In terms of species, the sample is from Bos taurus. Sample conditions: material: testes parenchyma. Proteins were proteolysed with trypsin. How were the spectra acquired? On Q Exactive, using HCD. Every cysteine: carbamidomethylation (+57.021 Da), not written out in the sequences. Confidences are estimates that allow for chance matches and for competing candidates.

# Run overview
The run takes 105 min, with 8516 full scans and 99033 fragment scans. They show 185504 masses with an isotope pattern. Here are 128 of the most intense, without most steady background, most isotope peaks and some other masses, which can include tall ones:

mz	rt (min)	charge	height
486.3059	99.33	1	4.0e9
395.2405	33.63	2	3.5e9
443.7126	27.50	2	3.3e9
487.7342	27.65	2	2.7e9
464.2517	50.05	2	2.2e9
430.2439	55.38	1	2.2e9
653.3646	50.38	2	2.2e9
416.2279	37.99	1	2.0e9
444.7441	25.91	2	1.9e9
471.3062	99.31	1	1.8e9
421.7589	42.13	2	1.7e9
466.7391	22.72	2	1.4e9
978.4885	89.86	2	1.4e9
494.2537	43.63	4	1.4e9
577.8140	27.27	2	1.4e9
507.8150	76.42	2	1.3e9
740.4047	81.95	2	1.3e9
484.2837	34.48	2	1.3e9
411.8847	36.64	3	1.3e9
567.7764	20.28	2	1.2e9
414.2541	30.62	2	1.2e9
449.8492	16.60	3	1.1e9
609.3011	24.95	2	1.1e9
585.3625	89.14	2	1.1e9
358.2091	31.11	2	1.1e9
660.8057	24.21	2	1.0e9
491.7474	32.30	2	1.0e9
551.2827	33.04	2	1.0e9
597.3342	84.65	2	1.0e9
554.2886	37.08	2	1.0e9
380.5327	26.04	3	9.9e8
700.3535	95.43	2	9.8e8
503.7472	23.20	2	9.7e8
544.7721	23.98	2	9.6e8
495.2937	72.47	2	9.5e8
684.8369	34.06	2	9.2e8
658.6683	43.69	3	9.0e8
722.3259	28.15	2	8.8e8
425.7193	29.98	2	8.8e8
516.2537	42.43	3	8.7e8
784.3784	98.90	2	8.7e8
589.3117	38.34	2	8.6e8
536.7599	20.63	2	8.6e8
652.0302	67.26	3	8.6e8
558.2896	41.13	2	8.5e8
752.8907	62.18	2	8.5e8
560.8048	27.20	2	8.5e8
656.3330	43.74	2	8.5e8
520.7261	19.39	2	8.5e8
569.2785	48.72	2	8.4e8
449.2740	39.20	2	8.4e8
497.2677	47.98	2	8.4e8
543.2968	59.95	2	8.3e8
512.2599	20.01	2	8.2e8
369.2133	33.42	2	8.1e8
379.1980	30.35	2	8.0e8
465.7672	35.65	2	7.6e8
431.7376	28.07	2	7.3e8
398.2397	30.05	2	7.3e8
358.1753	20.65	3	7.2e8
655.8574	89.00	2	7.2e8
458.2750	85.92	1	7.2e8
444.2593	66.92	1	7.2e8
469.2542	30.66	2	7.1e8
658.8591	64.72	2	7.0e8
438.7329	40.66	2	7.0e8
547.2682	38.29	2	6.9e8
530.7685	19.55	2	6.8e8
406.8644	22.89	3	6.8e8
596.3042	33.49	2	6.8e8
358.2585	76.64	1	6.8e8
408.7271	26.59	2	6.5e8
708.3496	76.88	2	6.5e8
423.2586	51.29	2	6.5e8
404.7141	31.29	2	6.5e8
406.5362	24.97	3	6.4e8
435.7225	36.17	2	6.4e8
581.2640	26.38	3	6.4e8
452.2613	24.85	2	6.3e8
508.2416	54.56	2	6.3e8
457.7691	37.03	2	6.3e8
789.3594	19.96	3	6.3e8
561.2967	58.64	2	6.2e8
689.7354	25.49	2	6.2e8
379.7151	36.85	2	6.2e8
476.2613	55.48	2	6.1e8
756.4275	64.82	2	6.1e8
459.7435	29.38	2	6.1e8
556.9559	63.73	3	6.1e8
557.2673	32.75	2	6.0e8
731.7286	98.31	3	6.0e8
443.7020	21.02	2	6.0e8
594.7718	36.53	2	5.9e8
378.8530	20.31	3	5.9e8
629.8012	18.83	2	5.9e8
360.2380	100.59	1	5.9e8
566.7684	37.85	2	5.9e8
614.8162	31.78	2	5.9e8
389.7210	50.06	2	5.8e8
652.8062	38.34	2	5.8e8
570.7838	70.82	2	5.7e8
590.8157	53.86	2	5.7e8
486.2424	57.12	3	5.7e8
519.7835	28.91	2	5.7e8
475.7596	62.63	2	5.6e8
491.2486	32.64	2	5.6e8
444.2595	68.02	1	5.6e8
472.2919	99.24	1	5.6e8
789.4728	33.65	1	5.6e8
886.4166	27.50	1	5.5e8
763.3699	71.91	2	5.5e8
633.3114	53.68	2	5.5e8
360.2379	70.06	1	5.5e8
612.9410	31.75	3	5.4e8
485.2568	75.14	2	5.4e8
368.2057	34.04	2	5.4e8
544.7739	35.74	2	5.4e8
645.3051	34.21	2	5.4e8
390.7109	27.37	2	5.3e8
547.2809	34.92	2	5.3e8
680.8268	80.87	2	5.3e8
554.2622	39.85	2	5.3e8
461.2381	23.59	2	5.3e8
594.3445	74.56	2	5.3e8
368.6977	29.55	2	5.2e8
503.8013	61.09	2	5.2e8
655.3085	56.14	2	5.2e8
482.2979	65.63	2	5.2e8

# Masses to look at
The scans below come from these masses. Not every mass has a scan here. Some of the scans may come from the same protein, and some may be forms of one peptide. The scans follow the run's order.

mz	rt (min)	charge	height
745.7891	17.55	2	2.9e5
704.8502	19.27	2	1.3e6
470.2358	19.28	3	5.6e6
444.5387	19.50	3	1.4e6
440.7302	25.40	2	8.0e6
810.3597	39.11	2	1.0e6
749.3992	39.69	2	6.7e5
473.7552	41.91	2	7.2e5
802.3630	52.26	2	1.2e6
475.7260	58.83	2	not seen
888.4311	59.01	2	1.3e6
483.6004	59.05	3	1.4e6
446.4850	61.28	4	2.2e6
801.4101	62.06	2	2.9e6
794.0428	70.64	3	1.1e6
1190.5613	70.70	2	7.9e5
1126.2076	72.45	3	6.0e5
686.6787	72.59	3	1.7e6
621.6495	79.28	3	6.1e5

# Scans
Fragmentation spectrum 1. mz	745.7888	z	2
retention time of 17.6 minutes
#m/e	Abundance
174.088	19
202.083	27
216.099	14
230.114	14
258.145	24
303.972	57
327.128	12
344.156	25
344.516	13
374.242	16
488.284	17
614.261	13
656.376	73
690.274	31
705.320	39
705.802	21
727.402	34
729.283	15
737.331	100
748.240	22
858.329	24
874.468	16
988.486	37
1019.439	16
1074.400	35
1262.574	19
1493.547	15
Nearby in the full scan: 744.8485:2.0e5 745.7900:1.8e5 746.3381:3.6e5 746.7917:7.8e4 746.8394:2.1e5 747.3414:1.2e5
What each peak is:
* 1074.40 = y8
* 202.08 = b2
* 858.33 = y6
* 174.09 = a2
* 729.28 = y5
* 614.26 = y4
Candidate: NSSQSEEDYM[Oxidation]ER (0.90)
Protein: BCL2/adenovirus E1B 19 kDa protein-interacting protein 3 (BNIP3, Q32KN2)

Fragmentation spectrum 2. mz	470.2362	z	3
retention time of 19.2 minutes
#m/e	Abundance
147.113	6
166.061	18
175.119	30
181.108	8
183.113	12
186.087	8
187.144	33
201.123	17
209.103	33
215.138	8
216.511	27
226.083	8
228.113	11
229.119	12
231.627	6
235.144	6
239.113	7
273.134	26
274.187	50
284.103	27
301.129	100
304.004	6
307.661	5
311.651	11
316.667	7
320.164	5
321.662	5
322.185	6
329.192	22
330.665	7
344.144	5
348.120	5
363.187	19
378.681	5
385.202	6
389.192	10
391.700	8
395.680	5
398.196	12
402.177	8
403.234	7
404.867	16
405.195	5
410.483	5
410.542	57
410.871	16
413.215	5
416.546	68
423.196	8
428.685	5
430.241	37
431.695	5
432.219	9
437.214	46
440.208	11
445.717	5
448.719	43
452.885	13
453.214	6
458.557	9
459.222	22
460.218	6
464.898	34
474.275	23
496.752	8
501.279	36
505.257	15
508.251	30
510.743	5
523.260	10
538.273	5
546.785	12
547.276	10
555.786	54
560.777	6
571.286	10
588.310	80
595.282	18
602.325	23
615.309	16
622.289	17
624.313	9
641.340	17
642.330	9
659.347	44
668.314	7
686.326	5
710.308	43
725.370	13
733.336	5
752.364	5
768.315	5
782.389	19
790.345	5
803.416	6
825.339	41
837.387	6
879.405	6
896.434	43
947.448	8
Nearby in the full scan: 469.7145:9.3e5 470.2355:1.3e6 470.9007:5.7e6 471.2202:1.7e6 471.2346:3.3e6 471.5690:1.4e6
What each peak is:
* 437.21 = b4
* 659.35 = y7
* 430.24 = y4
* 501.28 = y5
* 209.10 = b2
* 508.25 = b5
* 175.12 = y1
* 602.33 = y6
* 329.19 = y3
* 641.34 = y7-H2O
* 622.29 = b6
* 311.65 = b6++
* 181.11 = a2
* 322.19 = b3
* 385.20 = y8-H2O++
* 321.66 = y7-NH3++
* 413.22 = y4-NH3
* 395.68 = b8-NH3++
* 790.35 = b8-NH3
Candidate: HALDANQGTATGPR (0.99)
Protein: Pyruvate dehydrogenase protein X component (PDHX, P22439)
Probably co-isolated: YHTINGHNAEVR/3 at m/z 470.90, with y2 274.19, b2 301.13, b3 402.18, y5 588.31, b6 686.33, y6 725.37, y7 782.39, y8 896.43

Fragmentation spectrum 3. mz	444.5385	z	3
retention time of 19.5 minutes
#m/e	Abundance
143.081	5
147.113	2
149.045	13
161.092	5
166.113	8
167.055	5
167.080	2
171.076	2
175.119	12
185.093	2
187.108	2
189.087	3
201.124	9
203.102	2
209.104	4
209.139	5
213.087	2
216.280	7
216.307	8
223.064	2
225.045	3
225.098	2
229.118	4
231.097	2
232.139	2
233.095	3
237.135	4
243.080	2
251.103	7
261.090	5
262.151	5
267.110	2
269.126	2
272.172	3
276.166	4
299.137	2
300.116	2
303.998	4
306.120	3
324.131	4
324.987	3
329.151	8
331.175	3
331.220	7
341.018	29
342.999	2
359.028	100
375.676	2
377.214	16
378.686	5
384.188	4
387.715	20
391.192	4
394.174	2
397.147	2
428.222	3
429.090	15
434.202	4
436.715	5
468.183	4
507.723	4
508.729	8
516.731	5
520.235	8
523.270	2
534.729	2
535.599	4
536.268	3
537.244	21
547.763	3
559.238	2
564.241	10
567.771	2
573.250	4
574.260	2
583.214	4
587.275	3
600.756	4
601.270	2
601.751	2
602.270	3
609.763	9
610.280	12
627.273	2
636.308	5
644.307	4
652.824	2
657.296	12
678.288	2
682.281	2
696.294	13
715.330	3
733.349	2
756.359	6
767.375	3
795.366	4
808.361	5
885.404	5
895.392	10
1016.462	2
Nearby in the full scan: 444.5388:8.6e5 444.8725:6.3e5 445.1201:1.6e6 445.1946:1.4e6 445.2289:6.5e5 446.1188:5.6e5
What each peak is:
* 537.24 = y4
* 377.21 = y3
* 696.29 = b7
* 175.12 = y1
* 895.39 = y8
* 201.12 = a2
* 609.76 = y11++
* 808.36 = y7
* 516.73 = y9++
* 636.31 = y5
* 600.76 = y11-H2O++
* 507.72 = y9-H2O++
* 229.12 = b2
* 324.13 = internal-DAH
* 276.17 = y2
* 795.37 = b8
* 397.15 = internal-HSGD
* 678.29 = b7-H2O
* 269.13 = y4++
Candidate: IDAHSGDVCTTR (0.99)
Protein: Protocadherin-16 (DCHS1, A0AAA9S2A5)
Probably co-isolated: STEMEVHEESR/3 at m/z 445.19, with b2 189.09, y2 262.15, y3 391.19, y4 520.24, y5 657.30, y6 756.36, y7 885.40

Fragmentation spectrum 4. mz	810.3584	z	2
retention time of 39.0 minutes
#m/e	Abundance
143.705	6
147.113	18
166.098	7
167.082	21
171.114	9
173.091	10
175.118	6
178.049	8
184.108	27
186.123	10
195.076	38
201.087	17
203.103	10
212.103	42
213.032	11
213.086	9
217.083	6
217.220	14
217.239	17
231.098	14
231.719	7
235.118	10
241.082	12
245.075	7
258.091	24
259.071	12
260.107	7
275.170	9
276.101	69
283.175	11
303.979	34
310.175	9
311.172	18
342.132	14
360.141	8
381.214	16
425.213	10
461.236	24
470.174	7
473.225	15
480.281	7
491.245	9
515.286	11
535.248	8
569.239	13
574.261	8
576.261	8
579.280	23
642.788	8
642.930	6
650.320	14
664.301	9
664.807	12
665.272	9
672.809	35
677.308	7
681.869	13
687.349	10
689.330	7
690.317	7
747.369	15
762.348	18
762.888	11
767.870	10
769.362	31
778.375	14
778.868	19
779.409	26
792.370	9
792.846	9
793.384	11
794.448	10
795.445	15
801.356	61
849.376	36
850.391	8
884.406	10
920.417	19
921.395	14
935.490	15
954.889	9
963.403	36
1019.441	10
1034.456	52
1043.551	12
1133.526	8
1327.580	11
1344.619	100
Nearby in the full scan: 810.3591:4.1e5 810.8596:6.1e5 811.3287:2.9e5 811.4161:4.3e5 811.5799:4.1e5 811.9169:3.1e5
What each peak is:
* 1344.62 = y13
* 276.10 = b2
* 801.36 = precursor-H2O++
* 1034.46 = y10
* 212.10 = b2-CH4SO
* 849.38 = y8
* 672.81 = y13++
* 461.24 = y5
* 258.09 = b2-H2O
* 920.42 = y9
* 311.17 = internal-PNV
* 147.11 = y1
* 762.35 = y7
* 569.24 = b5-NH3
* 259.07 = b2-NH3
* 664.81 = y13-NH3++ M+1
* 1327.58 = y13-NH3
* 425.21 = internal-PNVN
* 664.30 = y13-NH3++
* 275.17 = y3
* 1133.53 = y11
* 576.26 = y6
* 470.17 = b4-NH3
Candidate: QM[Oxidation]PNVNASWDGEGAK (0.99)
Protein: Pyruvate dehydrogenase protein X component (PDHX, P22439)

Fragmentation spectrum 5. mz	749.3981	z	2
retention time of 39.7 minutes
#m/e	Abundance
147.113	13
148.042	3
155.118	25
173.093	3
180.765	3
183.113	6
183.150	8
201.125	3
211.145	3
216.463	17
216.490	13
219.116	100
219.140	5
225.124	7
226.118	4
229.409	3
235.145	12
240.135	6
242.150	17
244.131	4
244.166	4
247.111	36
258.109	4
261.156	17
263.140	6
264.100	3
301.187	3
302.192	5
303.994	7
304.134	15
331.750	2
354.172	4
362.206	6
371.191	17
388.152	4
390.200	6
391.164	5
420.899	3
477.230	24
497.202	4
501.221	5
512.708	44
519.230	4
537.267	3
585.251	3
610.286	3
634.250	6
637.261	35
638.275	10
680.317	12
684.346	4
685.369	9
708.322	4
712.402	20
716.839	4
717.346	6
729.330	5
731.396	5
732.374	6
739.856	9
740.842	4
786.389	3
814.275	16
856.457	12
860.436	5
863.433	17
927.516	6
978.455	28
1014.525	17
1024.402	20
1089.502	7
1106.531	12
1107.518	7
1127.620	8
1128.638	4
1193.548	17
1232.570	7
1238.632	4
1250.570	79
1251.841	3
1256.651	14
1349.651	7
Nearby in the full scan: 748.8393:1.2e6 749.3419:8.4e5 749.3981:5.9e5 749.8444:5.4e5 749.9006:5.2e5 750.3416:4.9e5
What each peak is:
* 712.40 = y7
* 371.19 = b3
* 261.16 = y2
* 1014.53 = y11
* 242.15 = b2
* 1256.65 = y13
* 147.11 = y1
* 856.46 = y9
* 1127.62 = y12
* 225.12 = b2-NH3
* 362.21 = y3
* 684.35 = y14-NH3++
* 244.13 = y2-NH3
* 354.17 = b3-NH3
* 1238.63 = y13-H2O
* 786.39 = b8
Candidate: LQELSAGSPGPVTNK (0.99)
Protein: AP-4 complex accessory subunit Tepsin (TEPSIN, A0A3Q1MCN3)
Probably co-isolated: M[Oxidation]VGSQDILCSENK/2 at m/z 748.84, with b2 247.11, b3 304.13, y3 390.20, b4 391.16, y4 477.23, b6 634.25, y5 637.26, y7 863.43, y8 978.46, y10 1193.55, y11 1250.57

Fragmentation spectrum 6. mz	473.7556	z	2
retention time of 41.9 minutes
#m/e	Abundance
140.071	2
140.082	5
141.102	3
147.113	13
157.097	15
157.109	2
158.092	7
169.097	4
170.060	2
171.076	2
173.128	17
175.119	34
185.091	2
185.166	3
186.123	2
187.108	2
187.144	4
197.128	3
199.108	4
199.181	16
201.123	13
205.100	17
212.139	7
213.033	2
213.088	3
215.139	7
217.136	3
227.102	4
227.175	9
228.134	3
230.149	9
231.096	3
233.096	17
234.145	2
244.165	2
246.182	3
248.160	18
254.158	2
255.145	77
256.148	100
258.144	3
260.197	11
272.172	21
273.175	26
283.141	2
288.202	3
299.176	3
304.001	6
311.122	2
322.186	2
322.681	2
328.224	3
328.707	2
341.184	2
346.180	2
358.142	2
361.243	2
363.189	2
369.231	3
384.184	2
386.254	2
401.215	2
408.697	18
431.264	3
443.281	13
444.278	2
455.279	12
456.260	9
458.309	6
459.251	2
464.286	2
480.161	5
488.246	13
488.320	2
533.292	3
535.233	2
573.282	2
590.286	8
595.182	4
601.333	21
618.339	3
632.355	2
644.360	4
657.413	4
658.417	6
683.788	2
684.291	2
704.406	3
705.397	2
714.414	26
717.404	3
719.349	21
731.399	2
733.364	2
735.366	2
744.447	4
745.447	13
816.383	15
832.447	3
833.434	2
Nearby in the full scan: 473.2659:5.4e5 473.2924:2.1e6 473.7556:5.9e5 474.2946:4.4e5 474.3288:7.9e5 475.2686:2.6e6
What each peak is:
* 175.12 = y1
* 714.41 = y6
* 601.33 = y5
* 233.10 = b2
* 205.10 = a2
* 488.25 = y4
* 158.09 = y1-NH3
* 157.11 = y1-H2O
* 346.18 = b3
* 384.18 = y3-NH3
* 401.22 = y3
Candidate: TMIISPER (0.98)
Protein: Splicing factor 3B subunit 1 (SF3B1, F1MX61)

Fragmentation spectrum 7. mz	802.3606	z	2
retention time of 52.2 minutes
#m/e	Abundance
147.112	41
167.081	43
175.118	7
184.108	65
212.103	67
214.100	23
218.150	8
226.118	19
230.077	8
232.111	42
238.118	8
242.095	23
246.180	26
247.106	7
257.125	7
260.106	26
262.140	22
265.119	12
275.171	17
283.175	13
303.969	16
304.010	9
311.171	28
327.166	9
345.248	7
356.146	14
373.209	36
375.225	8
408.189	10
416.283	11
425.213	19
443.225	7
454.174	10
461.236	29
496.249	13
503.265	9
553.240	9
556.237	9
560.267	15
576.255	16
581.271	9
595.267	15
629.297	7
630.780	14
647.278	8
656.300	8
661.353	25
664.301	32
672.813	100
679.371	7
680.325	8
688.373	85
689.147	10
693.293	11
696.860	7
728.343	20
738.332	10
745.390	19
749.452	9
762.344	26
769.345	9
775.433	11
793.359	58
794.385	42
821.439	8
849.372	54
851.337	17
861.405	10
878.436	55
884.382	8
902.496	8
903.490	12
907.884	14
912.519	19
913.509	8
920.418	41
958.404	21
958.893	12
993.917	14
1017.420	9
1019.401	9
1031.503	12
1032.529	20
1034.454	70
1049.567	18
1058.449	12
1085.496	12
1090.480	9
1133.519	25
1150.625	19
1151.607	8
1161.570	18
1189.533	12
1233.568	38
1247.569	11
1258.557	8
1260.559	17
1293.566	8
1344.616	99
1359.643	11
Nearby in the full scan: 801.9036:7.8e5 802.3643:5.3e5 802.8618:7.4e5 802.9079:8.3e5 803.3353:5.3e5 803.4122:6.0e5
Compared with scan 4, this peptide measures about 16.00 Da lighter. Recurring here: that scan's y6, y7, y8, y9, y10, y11, y13 and y13++. Moved by the same mass: scan 4's b2 to 260.11.
What each peak is:
* 672.81 = y13++
* 1344.62 = y13
* 1034.45 = y10
* 793.36 = precursor-H2O++
* 849.37 = y8
* 232.11 = a2
* 920.42 = y9
* 147.11 = y1
* 664.30 = y13-NH3++
* 461.24 = y5
* 311.17 = internal-PNV
* 260.11 = b2
* 762.34 = y7
* 1133.52 = y11
* 242.10 = b2-H2O
* 425.21 = internal-PNVN
* 275.17 = y3
* 576.26 = y6
* 496.25 = internal-PNVNA
* 1247.57 = y12
* 454.17 = b4-NH3
* 738.33 = y14++
* 1017.42 = y10-NH3
* 553.24 = b5-NH3
* 218.15 = y2
* 443.23 = y5-H2O
Candidate: QMPNVNASWDGEGAK (0.99)
Protein: Pyruvate dehydrogenase protein X component (PDHX, P22439)

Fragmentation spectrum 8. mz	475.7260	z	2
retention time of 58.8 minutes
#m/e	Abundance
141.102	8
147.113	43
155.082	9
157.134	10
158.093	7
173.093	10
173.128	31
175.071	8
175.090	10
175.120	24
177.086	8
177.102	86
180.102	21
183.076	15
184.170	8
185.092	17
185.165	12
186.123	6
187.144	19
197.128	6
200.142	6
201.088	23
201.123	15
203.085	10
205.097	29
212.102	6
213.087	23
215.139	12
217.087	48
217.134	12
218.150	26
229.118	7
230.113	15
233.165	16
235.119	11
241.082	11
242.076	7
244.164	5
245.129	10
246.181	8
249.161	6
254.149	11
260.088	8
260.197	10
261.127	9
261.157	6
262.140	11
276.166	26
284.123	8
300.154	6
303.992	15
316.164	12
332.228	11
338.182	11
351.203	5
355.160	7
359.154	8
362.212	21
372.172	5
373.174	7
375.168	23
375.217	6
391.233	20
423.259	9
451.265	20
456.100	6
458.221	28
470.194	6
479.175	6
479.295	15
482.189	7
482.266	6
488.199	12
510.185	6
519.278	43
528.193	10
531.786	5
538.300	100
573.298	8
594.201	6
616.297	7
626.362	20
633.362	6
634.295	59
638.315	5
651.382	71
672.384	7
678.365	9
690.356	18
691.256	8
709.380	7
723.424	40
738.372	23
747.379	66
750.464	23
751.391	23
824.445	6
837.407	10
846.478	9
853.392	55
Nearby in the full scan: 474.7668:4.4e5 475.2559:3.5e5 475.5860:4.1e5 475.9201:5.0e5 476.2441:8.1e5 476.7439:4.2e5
What each peak is:
* 853.39 = y7
* 147.11 = y1
* 738.37 = y6
* 213.09 = b2
* 185.09 = a2
* 260.20 = y2
* 528.19 = b5
* 423.26 = y3
* 691.26 = b6
* 284.12 = b3
* 510.19 = b5-H2O
Candidate: PDAEDYIK (0.75)
Protein: Cartilage-associated protein (CRTAP, E1BJ75), if the peptide is right

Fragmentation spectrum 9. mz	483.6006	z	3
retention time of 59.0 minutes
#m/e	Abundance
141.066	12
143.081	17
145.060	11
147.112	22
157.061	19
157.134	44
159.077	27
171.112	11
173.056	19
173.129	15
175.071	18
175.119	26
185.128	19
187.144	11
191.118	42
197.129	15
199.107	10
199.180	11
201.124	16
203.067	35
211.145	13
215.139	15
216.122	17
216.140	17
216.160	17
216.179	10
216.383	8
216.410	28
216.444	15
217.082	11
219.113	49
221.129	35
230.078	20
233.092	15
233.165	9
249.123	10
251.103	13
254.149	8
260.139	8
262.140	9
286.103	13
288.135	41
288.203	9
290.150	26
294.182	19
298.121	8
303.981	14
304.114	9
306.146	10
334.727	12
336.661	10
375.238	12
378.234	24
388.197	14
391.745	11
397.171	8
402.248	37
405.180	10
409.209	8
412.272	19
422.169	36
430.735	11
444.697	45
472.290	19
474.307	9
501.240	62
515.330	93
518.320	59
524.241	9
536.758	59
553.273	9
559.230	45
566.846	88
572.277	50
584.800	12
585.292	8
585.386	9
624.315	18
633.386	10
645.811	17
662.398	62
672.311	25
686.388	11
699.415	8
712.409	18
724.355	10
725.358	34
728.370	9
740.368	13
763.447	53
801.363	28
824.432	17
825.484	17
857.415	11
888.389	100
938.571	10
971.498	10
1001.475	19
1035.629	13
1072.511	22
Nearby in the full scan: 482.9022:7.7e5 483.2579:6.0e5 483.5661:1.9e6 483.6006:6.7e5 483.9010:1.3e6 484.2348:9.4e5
What each peak is:
* 566.85 = y10++
* 518.32 = y9++
* 175.12 = y1
* 230.08 = b3
* 173.06 = b2
* 712.41 = y6
* 825.48 = y7
* 1035.63 = y9
* 375.24 = y3
* 145.06 = a2
* 938.57 = y8
* 474.31 = y4
Candidate: DGGSPPLLTHVTVR (0.90)
Protein: Protocadherin-16 (DCHS1, A0AAA9S2A5)

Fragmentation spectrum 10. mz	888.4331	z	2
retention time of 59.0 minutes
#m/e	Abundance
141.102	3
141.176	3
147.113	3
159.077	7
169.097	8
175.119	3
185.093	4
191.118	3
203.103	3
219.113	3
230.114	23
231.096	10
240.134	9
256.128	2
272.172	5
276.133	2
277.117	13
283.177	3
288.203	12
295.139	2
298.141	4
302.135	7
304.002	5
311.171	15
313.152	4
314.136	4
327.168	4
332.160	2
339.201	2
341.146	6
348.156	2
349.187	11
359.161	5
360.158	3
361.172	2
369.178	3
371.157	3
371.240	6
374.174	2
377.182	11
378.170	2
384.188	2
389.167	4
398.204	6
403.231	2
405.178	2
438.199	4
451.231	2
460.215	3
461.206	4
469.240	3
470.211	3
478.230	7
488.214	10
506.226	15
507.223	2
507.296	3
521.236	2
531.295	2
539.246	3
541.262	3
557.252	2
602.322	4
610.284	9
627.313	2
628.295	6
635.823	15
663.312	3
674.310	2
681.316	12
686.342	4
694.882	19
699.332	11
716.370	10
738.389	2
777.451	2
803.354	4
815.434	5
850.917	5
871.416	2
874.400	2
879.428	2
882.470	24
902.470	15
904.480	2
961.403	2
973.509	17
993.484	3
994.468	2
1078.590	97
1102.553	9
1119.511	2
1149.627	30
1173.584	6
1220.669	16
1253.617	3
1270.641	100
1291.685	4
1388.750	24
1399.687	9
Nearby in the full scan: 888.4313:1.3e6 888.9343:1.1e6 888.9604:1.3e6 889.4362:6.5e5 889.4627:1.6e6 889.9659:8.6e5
What each peak is:
* 1270.64 = y12
* 230.11 = b3
* 973.51 = y9
* 506.23 = b5
* 902.47 = y8
* 635.82 = y12++
* 288.20 = y2
* 377.18 = b4
* 349.19 = a4
* 488.21 = b5-H2O
* 716.37 = y6
* 1399.69 = y13
* 1102.55 = y10
* 159.08 = b2
* 478.23 = a5
* 1173.58 = y11
* 815.43 = y7
* 298.14 = internal-EPA
* 602.32 = y5
* 803.35 = b8
* 175.12 = y1
* 369.18 = internal-PAEA
* 1253.62 = y12-NH3
* 403.23 = y3
* 627.31 = y12-NH3++
* 879.43 = precursor-H2O++
* 531.30 = y4
* 374.17 = internal-FEP
* 276.13 = internal-GAF
* 874.40 = b9
* 348.16 = internal-AFE
* 674.31 = b7
* 405.18 = internal-GAFE
Candidate: TGAFEPAEASVNAQDLR (0.99)
Protein: Notchless protein homolog 1 (NLE1, Q58D20)
Probably co-isolated: TEASPAAAPVPVAEDVPR/2 at m/z 888.96, with b2 231.10, y2 272.17, b3 302.14, y3 371.24, b4 389.17, b7 628.30, b8 699.33, y8 882.47, y10 1078.59, y11 1149.63, y12 1220.67, y14 1388.75

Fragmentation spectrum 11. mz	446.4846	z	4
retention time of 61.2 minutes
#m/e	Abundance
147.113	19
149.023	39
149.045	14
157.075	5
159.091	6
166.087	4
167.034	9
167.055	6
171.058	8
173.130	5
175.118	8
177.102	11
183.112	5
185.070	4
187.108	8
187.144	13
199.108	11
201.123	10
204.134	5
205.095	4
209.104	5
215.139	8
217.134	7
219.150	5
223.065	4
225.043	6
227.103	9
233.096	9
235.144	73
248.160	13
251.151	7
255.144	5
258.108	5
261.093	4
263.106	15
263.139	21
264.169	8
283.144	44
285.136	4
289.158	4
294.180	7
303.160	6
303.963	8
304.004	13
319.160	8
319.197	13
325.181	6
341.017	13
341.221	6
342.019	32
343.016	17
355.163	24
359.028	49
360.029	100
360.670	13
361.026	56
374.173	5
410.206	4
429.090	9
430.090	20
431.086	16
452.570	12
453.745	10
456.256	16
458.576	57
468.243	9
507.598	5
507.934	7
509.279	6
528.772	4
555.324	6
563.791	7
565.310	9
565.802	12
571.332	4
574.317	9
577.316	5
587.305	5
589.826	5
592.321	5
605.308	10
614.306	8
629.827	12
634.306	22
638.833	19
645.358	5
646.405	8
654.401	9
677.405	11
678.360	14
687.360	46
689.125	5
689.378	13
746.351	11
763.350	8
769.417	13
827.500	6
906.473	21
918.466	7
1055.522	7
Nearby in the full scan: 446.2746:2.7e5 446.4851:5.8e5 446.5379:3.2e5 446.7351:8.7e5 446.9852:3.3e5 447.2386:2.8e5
What each peak is:
* 235.14 = a2
* 458.58 = y12+++
* 687.36 = y12++
* 355.16 = internal-PEQ
* 263.14 = b2
* 906.47 = y8
* 638.83 = y11++
* 147.11 = y1
* 456.26 = y4
* 678.36 = y12-H2O++
* 769.42 = y7
* 248.16 = y2
* 319.20 = y3
* 629.83 = y11-H2O++
* 565.80 = y10-NH3++
* 746.35 = b6-H2O
* 453.75 = y8++
* 468.24 = internal-PEQI
* 565.31 = y10-H2O++
* 574.32 = y10++
* 507.93 = y13+++ M+1
* 555.32 = y5
* 374.17 = internal-FPE
* 507.60 = y13+++
* 410.21 = b3
Candidate: VYFPEQIHDVVHATK (0.99)
Protein: Neutral cholesterol ester hydrolase 1 (NCEH1, Q1JQE6)

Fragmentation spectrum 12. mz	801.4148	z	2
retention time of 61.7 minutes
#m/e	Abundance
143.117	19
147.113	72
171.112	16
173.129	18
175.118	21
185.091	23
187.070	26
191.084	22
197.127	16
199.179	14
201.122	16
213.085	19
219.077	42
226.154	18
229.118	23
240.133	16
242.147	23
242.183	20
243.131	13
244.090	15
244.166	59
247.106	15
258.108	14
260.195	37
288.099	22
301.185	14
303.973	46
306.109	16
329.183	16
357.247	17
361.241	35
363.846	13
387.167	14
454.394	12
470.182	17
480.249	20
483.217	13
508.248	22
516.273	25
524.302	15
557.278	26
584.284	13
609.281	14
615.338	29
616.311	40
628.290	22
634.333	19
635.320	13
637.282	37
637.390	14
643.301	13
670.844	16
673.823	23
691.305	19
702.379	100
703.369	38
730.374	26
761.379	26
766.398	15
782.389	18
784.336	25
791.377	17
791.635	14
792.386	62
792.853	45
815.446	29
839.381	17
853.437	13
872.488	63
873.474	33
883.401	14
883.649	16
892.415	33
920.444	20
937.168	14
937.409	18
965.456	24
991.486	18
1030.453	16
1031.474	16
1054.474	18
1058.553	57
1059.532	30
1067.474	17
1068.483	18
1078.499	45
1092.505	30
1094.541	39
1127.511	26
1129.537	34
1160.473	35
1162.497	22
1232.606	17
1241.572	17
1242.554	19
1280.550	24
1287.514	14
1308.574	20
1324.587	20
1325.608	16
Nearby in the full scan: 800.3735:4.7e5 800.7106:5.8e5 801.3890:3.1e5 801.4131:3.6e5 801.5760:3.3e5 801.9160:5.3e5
What each peak is:
* 147.11 = y1
* 792.39 = precursor-H2O++
* 1078.50 = b10
* 616.31 = y10++
* 637.28 = b6
* 260.20 = y2
* 361.24 = y3
* 730.37 = y12++
* 673.82 = y11++
* 508.25 = b5
* 242.18 = y2-H2O
* 480.25 = a5
* 1324.59 = b12-H2O
* 1241.57 = b11
* 1325.61 = b12-NH3
* 524.30 = y4
* 637.39 = y5
* 483.22 = b9++
Candidate: AALDHEAQELYTLK (0.99)
Protein: Protocadherin-16 (DCHS1, A0AAA9S2A5)

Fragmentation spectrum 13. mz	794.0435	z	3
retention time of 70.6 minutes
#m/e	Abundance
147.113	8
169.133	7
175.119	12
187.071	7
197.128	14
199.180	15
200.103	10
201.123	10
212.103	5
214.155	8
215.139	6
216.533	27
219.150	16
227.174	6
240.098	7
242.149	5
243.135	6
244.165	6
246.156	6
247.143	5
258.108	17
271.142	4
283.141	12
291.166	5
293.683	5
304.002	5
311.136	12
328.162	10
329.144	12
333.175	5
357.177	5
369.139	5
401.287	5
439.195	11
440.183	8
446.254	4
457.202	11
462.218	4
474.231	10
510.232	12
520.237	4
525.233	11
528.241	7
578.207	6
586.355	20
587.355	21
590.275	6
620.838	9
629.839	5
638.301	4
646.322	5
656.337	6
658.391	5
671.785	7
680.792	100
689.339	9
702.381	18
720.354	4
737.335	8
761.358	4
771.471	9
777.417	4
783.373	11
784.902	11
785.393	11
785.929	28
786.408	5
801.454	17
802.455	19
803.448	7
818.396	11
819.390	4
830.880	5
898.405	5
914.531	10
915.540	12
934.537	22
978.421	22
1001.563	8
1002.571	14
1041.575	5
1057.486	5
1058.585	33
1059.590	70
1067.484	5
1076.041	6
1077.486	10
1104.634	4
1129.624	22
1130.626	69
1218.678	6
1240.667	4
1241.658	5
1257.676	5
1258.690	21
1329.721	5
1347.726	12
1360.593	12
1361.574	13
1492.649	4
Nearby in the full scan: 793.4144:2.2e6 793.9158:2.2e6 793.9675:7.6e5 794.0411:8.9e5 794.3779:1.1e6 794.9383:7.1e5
What each peak is:
* 978.42 = y8
* 219.15 = a2
* 818.40 = y7
* 1077.49 = y9
* 689.34 = y6
* 147.11 = y1
* 590.28 = y5
* 333.18 = y3
* 1067.48 = y19++
* 830.88 = y15++
* 247.14 = b2
* 462.22 = y4
* 1492.65 = y13
Candidate: VFPVYNPATGEQVCEVQEADK (0.90)
Protein: Aldehyde dehydrogenase 1 family member A2 (ALDH1A2, G3X6U1)
Probably co-isolated: EGAAQAGSLVDGELLR/2 at m/z 793.41, with y1 175.12, b2 187.07, b3 258.11, b4 329.14, y3 401.29, b5 457.20, b6 528.24, y6 702.38, y8 914.53, y9 1001.56, y10 1058.59, y11 1129.62, y12 1257.68

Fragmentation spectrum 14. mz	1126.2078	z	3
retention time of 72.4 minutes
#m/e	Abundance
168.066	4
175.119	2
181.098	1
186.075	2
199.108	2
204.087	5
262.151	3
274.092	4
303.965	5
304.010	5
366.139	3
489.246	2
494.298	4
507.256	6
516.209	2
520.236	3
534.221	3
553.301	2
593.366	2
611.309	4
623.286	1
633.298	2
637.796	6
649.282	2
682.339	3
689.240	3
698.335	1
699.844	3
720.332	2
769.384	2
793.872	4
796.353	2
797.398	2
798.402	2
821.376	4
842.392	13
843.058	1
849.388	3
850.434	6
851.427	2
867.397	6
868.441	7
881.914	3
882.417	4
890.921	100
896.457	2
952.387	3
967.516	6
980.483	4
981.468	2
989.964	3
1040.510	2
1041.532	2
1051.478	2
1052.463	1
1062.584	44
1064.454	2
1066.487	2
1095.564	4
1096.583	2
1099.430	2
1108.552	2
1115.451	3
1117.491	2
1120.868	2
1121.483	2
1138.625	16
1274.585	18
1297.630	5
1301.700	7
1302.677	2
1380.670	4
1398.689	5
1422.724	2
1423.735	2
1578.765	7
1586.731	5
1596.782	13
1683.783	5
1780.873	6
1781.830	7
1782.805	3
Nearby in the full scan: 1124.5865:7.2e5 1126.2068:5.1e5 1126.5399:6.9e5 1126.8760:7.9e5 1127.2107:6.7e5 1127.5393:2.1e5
What each peak is:
* 890.92 = y16++
* 1274.59 = y11
* 842.39 = y15++
* 1596.78 = b16
* 1578.77 = b16-H2O
* 868.44 = b9
* 507.26 = internal-PPPSQ
* 967.52 = b10
* 850.43 = b9-H2O
* 637.80 = y11++
* 1683.78 = y15
* 1398.69 = b14
* 1586.73 = y14
* 1297.63 = b13
* 1095.56 = b11
* 882.42 = y16-NH3++
* 611.31 = internal-PPSSIE
* 821.38 = y7
* 793.87 = y14++
* 1380.67 = b14-H2O
* 682.34 = b7
* 881.91 = y16-H2O++
* 262.15 = y2
* 520.24 = y4
* 989.96 = y18++
* 199.11 = internal-TP
* 981.47 = y18-NH3++
* 1064.45 = y9
* 553.30 = b6
* 1040.51 = y19++
* 649.28 = y5
* 175.12 = y1
* 769.38 = b8
* 181.10 = internal-TP-H2O
Candidate: APPSSIESVVQSDTPTPPPSQPLNETAEEESR (0.98)
Protein: Echinoderm microtubule-associated protein-like 4 (EML4, A0AAA9S0H3)

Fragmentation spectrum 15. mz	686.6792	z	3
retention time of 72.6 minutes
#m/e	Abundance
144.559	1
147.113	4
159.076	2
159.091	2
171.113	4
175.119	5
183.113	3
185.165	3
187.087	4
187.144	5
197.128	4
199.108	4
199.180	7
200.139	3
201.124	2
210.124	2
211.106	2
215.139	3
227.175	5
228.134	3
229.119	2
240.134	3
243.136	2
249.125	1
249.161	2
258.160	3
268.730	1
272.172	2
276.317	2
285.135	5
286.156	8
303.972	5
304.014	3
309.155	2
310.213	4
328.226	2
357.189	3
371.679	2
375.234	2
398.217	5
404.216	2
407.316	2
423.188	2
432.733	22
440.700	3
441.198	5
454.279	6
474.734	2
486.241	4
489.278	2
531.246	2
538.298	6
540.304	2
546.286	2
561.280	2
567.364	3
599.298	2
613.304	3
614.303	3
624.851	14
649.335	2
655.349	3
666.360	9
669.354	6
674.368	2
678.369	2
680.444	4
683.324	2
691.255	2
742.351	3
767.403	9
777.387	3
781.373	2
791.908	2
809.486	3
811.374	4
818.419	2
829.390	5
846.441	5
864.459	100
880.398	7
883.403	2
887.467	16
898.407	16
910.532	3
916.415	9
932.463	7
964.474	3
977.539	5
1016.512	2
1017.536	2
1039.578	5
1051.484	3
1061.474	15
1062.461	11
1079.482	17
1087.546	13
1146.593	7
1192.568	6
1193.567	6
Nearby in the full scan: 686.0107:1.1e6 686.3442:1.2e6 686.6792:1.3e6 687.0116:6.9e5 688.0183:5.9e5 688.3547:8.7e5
What each peak is: no assignments
Candidate: no peptide assigned

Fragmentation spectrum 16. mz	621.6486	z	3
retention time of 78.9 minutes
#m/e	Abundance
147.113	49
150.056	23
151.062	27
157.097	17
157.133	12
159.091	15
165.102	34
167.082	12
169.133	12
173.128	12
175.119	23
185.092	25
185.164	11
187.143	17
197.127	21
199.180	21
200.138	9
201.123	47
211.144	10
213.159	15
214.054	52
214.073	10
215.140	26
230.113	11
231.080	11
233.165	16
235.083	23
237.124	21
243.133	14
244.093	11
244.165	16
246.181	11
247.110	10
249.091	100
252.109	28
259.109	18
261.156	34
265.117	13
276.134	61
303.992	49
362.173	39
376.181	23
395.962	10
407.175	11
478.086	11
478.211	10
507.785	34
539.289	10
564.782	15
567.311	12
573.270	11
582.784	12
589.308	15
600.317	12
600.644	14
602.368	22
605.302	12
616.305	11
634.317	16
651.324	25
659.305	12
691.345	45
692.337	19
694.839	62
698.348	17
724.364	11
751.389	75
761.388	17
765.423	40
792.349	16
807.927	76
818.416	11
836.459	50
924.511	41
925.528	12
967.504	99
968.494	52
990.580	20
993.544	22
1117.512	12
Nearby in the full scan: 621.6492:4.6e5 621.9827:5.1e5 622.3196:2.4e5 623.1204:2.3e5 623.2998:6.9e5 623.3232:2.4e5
What each peak is:
* 249.09 = b2
* 807.93 = y15++
* 751.39 = y14++
* 694.84 = y13++
* 147.11 = y1
* 691.35 = y7
* 362.17 = b3
* 261.16 = y3
* 651.32 = y12++
* 185.09 = b2-CH4SO
* 376.18 = y4
* 600.32 = precursor-CH4SO+++
* 244.09 = internal-ADG
* 231.08 = b2-H2O
Candidate: TM[Oxidation]IISPERLDPFADGGK (0.99)
Protein: Splicing factor 3B subunit 1 (SF3B1, F1MX61)

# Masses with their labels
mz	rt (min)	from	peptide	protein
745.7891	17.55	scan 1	NSSQSEEDYM[Oxidation]ER	BNIP3
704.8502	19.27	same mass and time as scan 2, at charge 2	HALDANQGTATGPR	PDHX
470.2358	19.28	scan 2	HALDANQGTATGPR	PDHX
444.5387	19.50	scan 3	IDAHSGDVCTTR	DCHS1
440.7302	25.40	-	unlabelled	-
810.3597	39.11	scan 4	QM[Oxidation]PNVNASWDGEGAK	PDHX
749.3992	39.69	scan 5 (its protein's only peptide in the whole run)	LQELSAGSPGPVTNK	TEPSIN (rests on one peptide)
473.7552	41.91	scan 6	TMIISPER	SF3B1
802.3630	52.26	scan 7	QMPNVNASWDGEGAK	PDHX
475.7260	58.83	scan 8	PDAEDYIK (uncertain)	CRTAP, if the peptide is right
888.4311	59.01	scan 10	TGAFEPAEASVNAQDLR	NLE1
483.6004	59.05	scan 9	DGGSPPLLTHVTVR	DCHS1
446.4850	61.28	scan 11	VYFPEQIHDVVHATK	NCEH1
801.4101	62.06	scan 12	AALDHEAQELYTLK	DCHS1
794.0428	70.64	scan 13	VFPVYNPATGEQVCEVQEADK	ALDH1A2
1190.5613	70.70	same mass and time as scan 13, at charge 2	VFPVYNPATGEQVCEVQEADK	ALDH1A2
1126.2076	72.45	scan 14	APPSSIESVVQSDTPTPPPSQPLNETAEEESR	EML4
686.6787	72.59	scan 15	unlabelled	-
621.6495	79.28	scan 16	TM[Oxidation]IISPERLDPFADGGK	SF3B1

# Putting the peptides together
- Scans 2, 4 and 7: 2 peptides of Pyruvate dehydrogenase protein X component (PDHX, P22439). These scans cover residues 195-208 and 342-356 of its 501 residues.
- Scans 3, 9 and 12: 3 peptides of Protocadherin-16 (DCHS1, A0AAA9S2A5). These scans cover residues 708-719, 1135-1148 and 1802-1815 of its 3375 residues.
- Scans 6 and 16: 2 peptides of Splicing factor 3B subunit 1 (SF3B1, F1MX61). These scans cover residues 125-141 of its 1304 residues.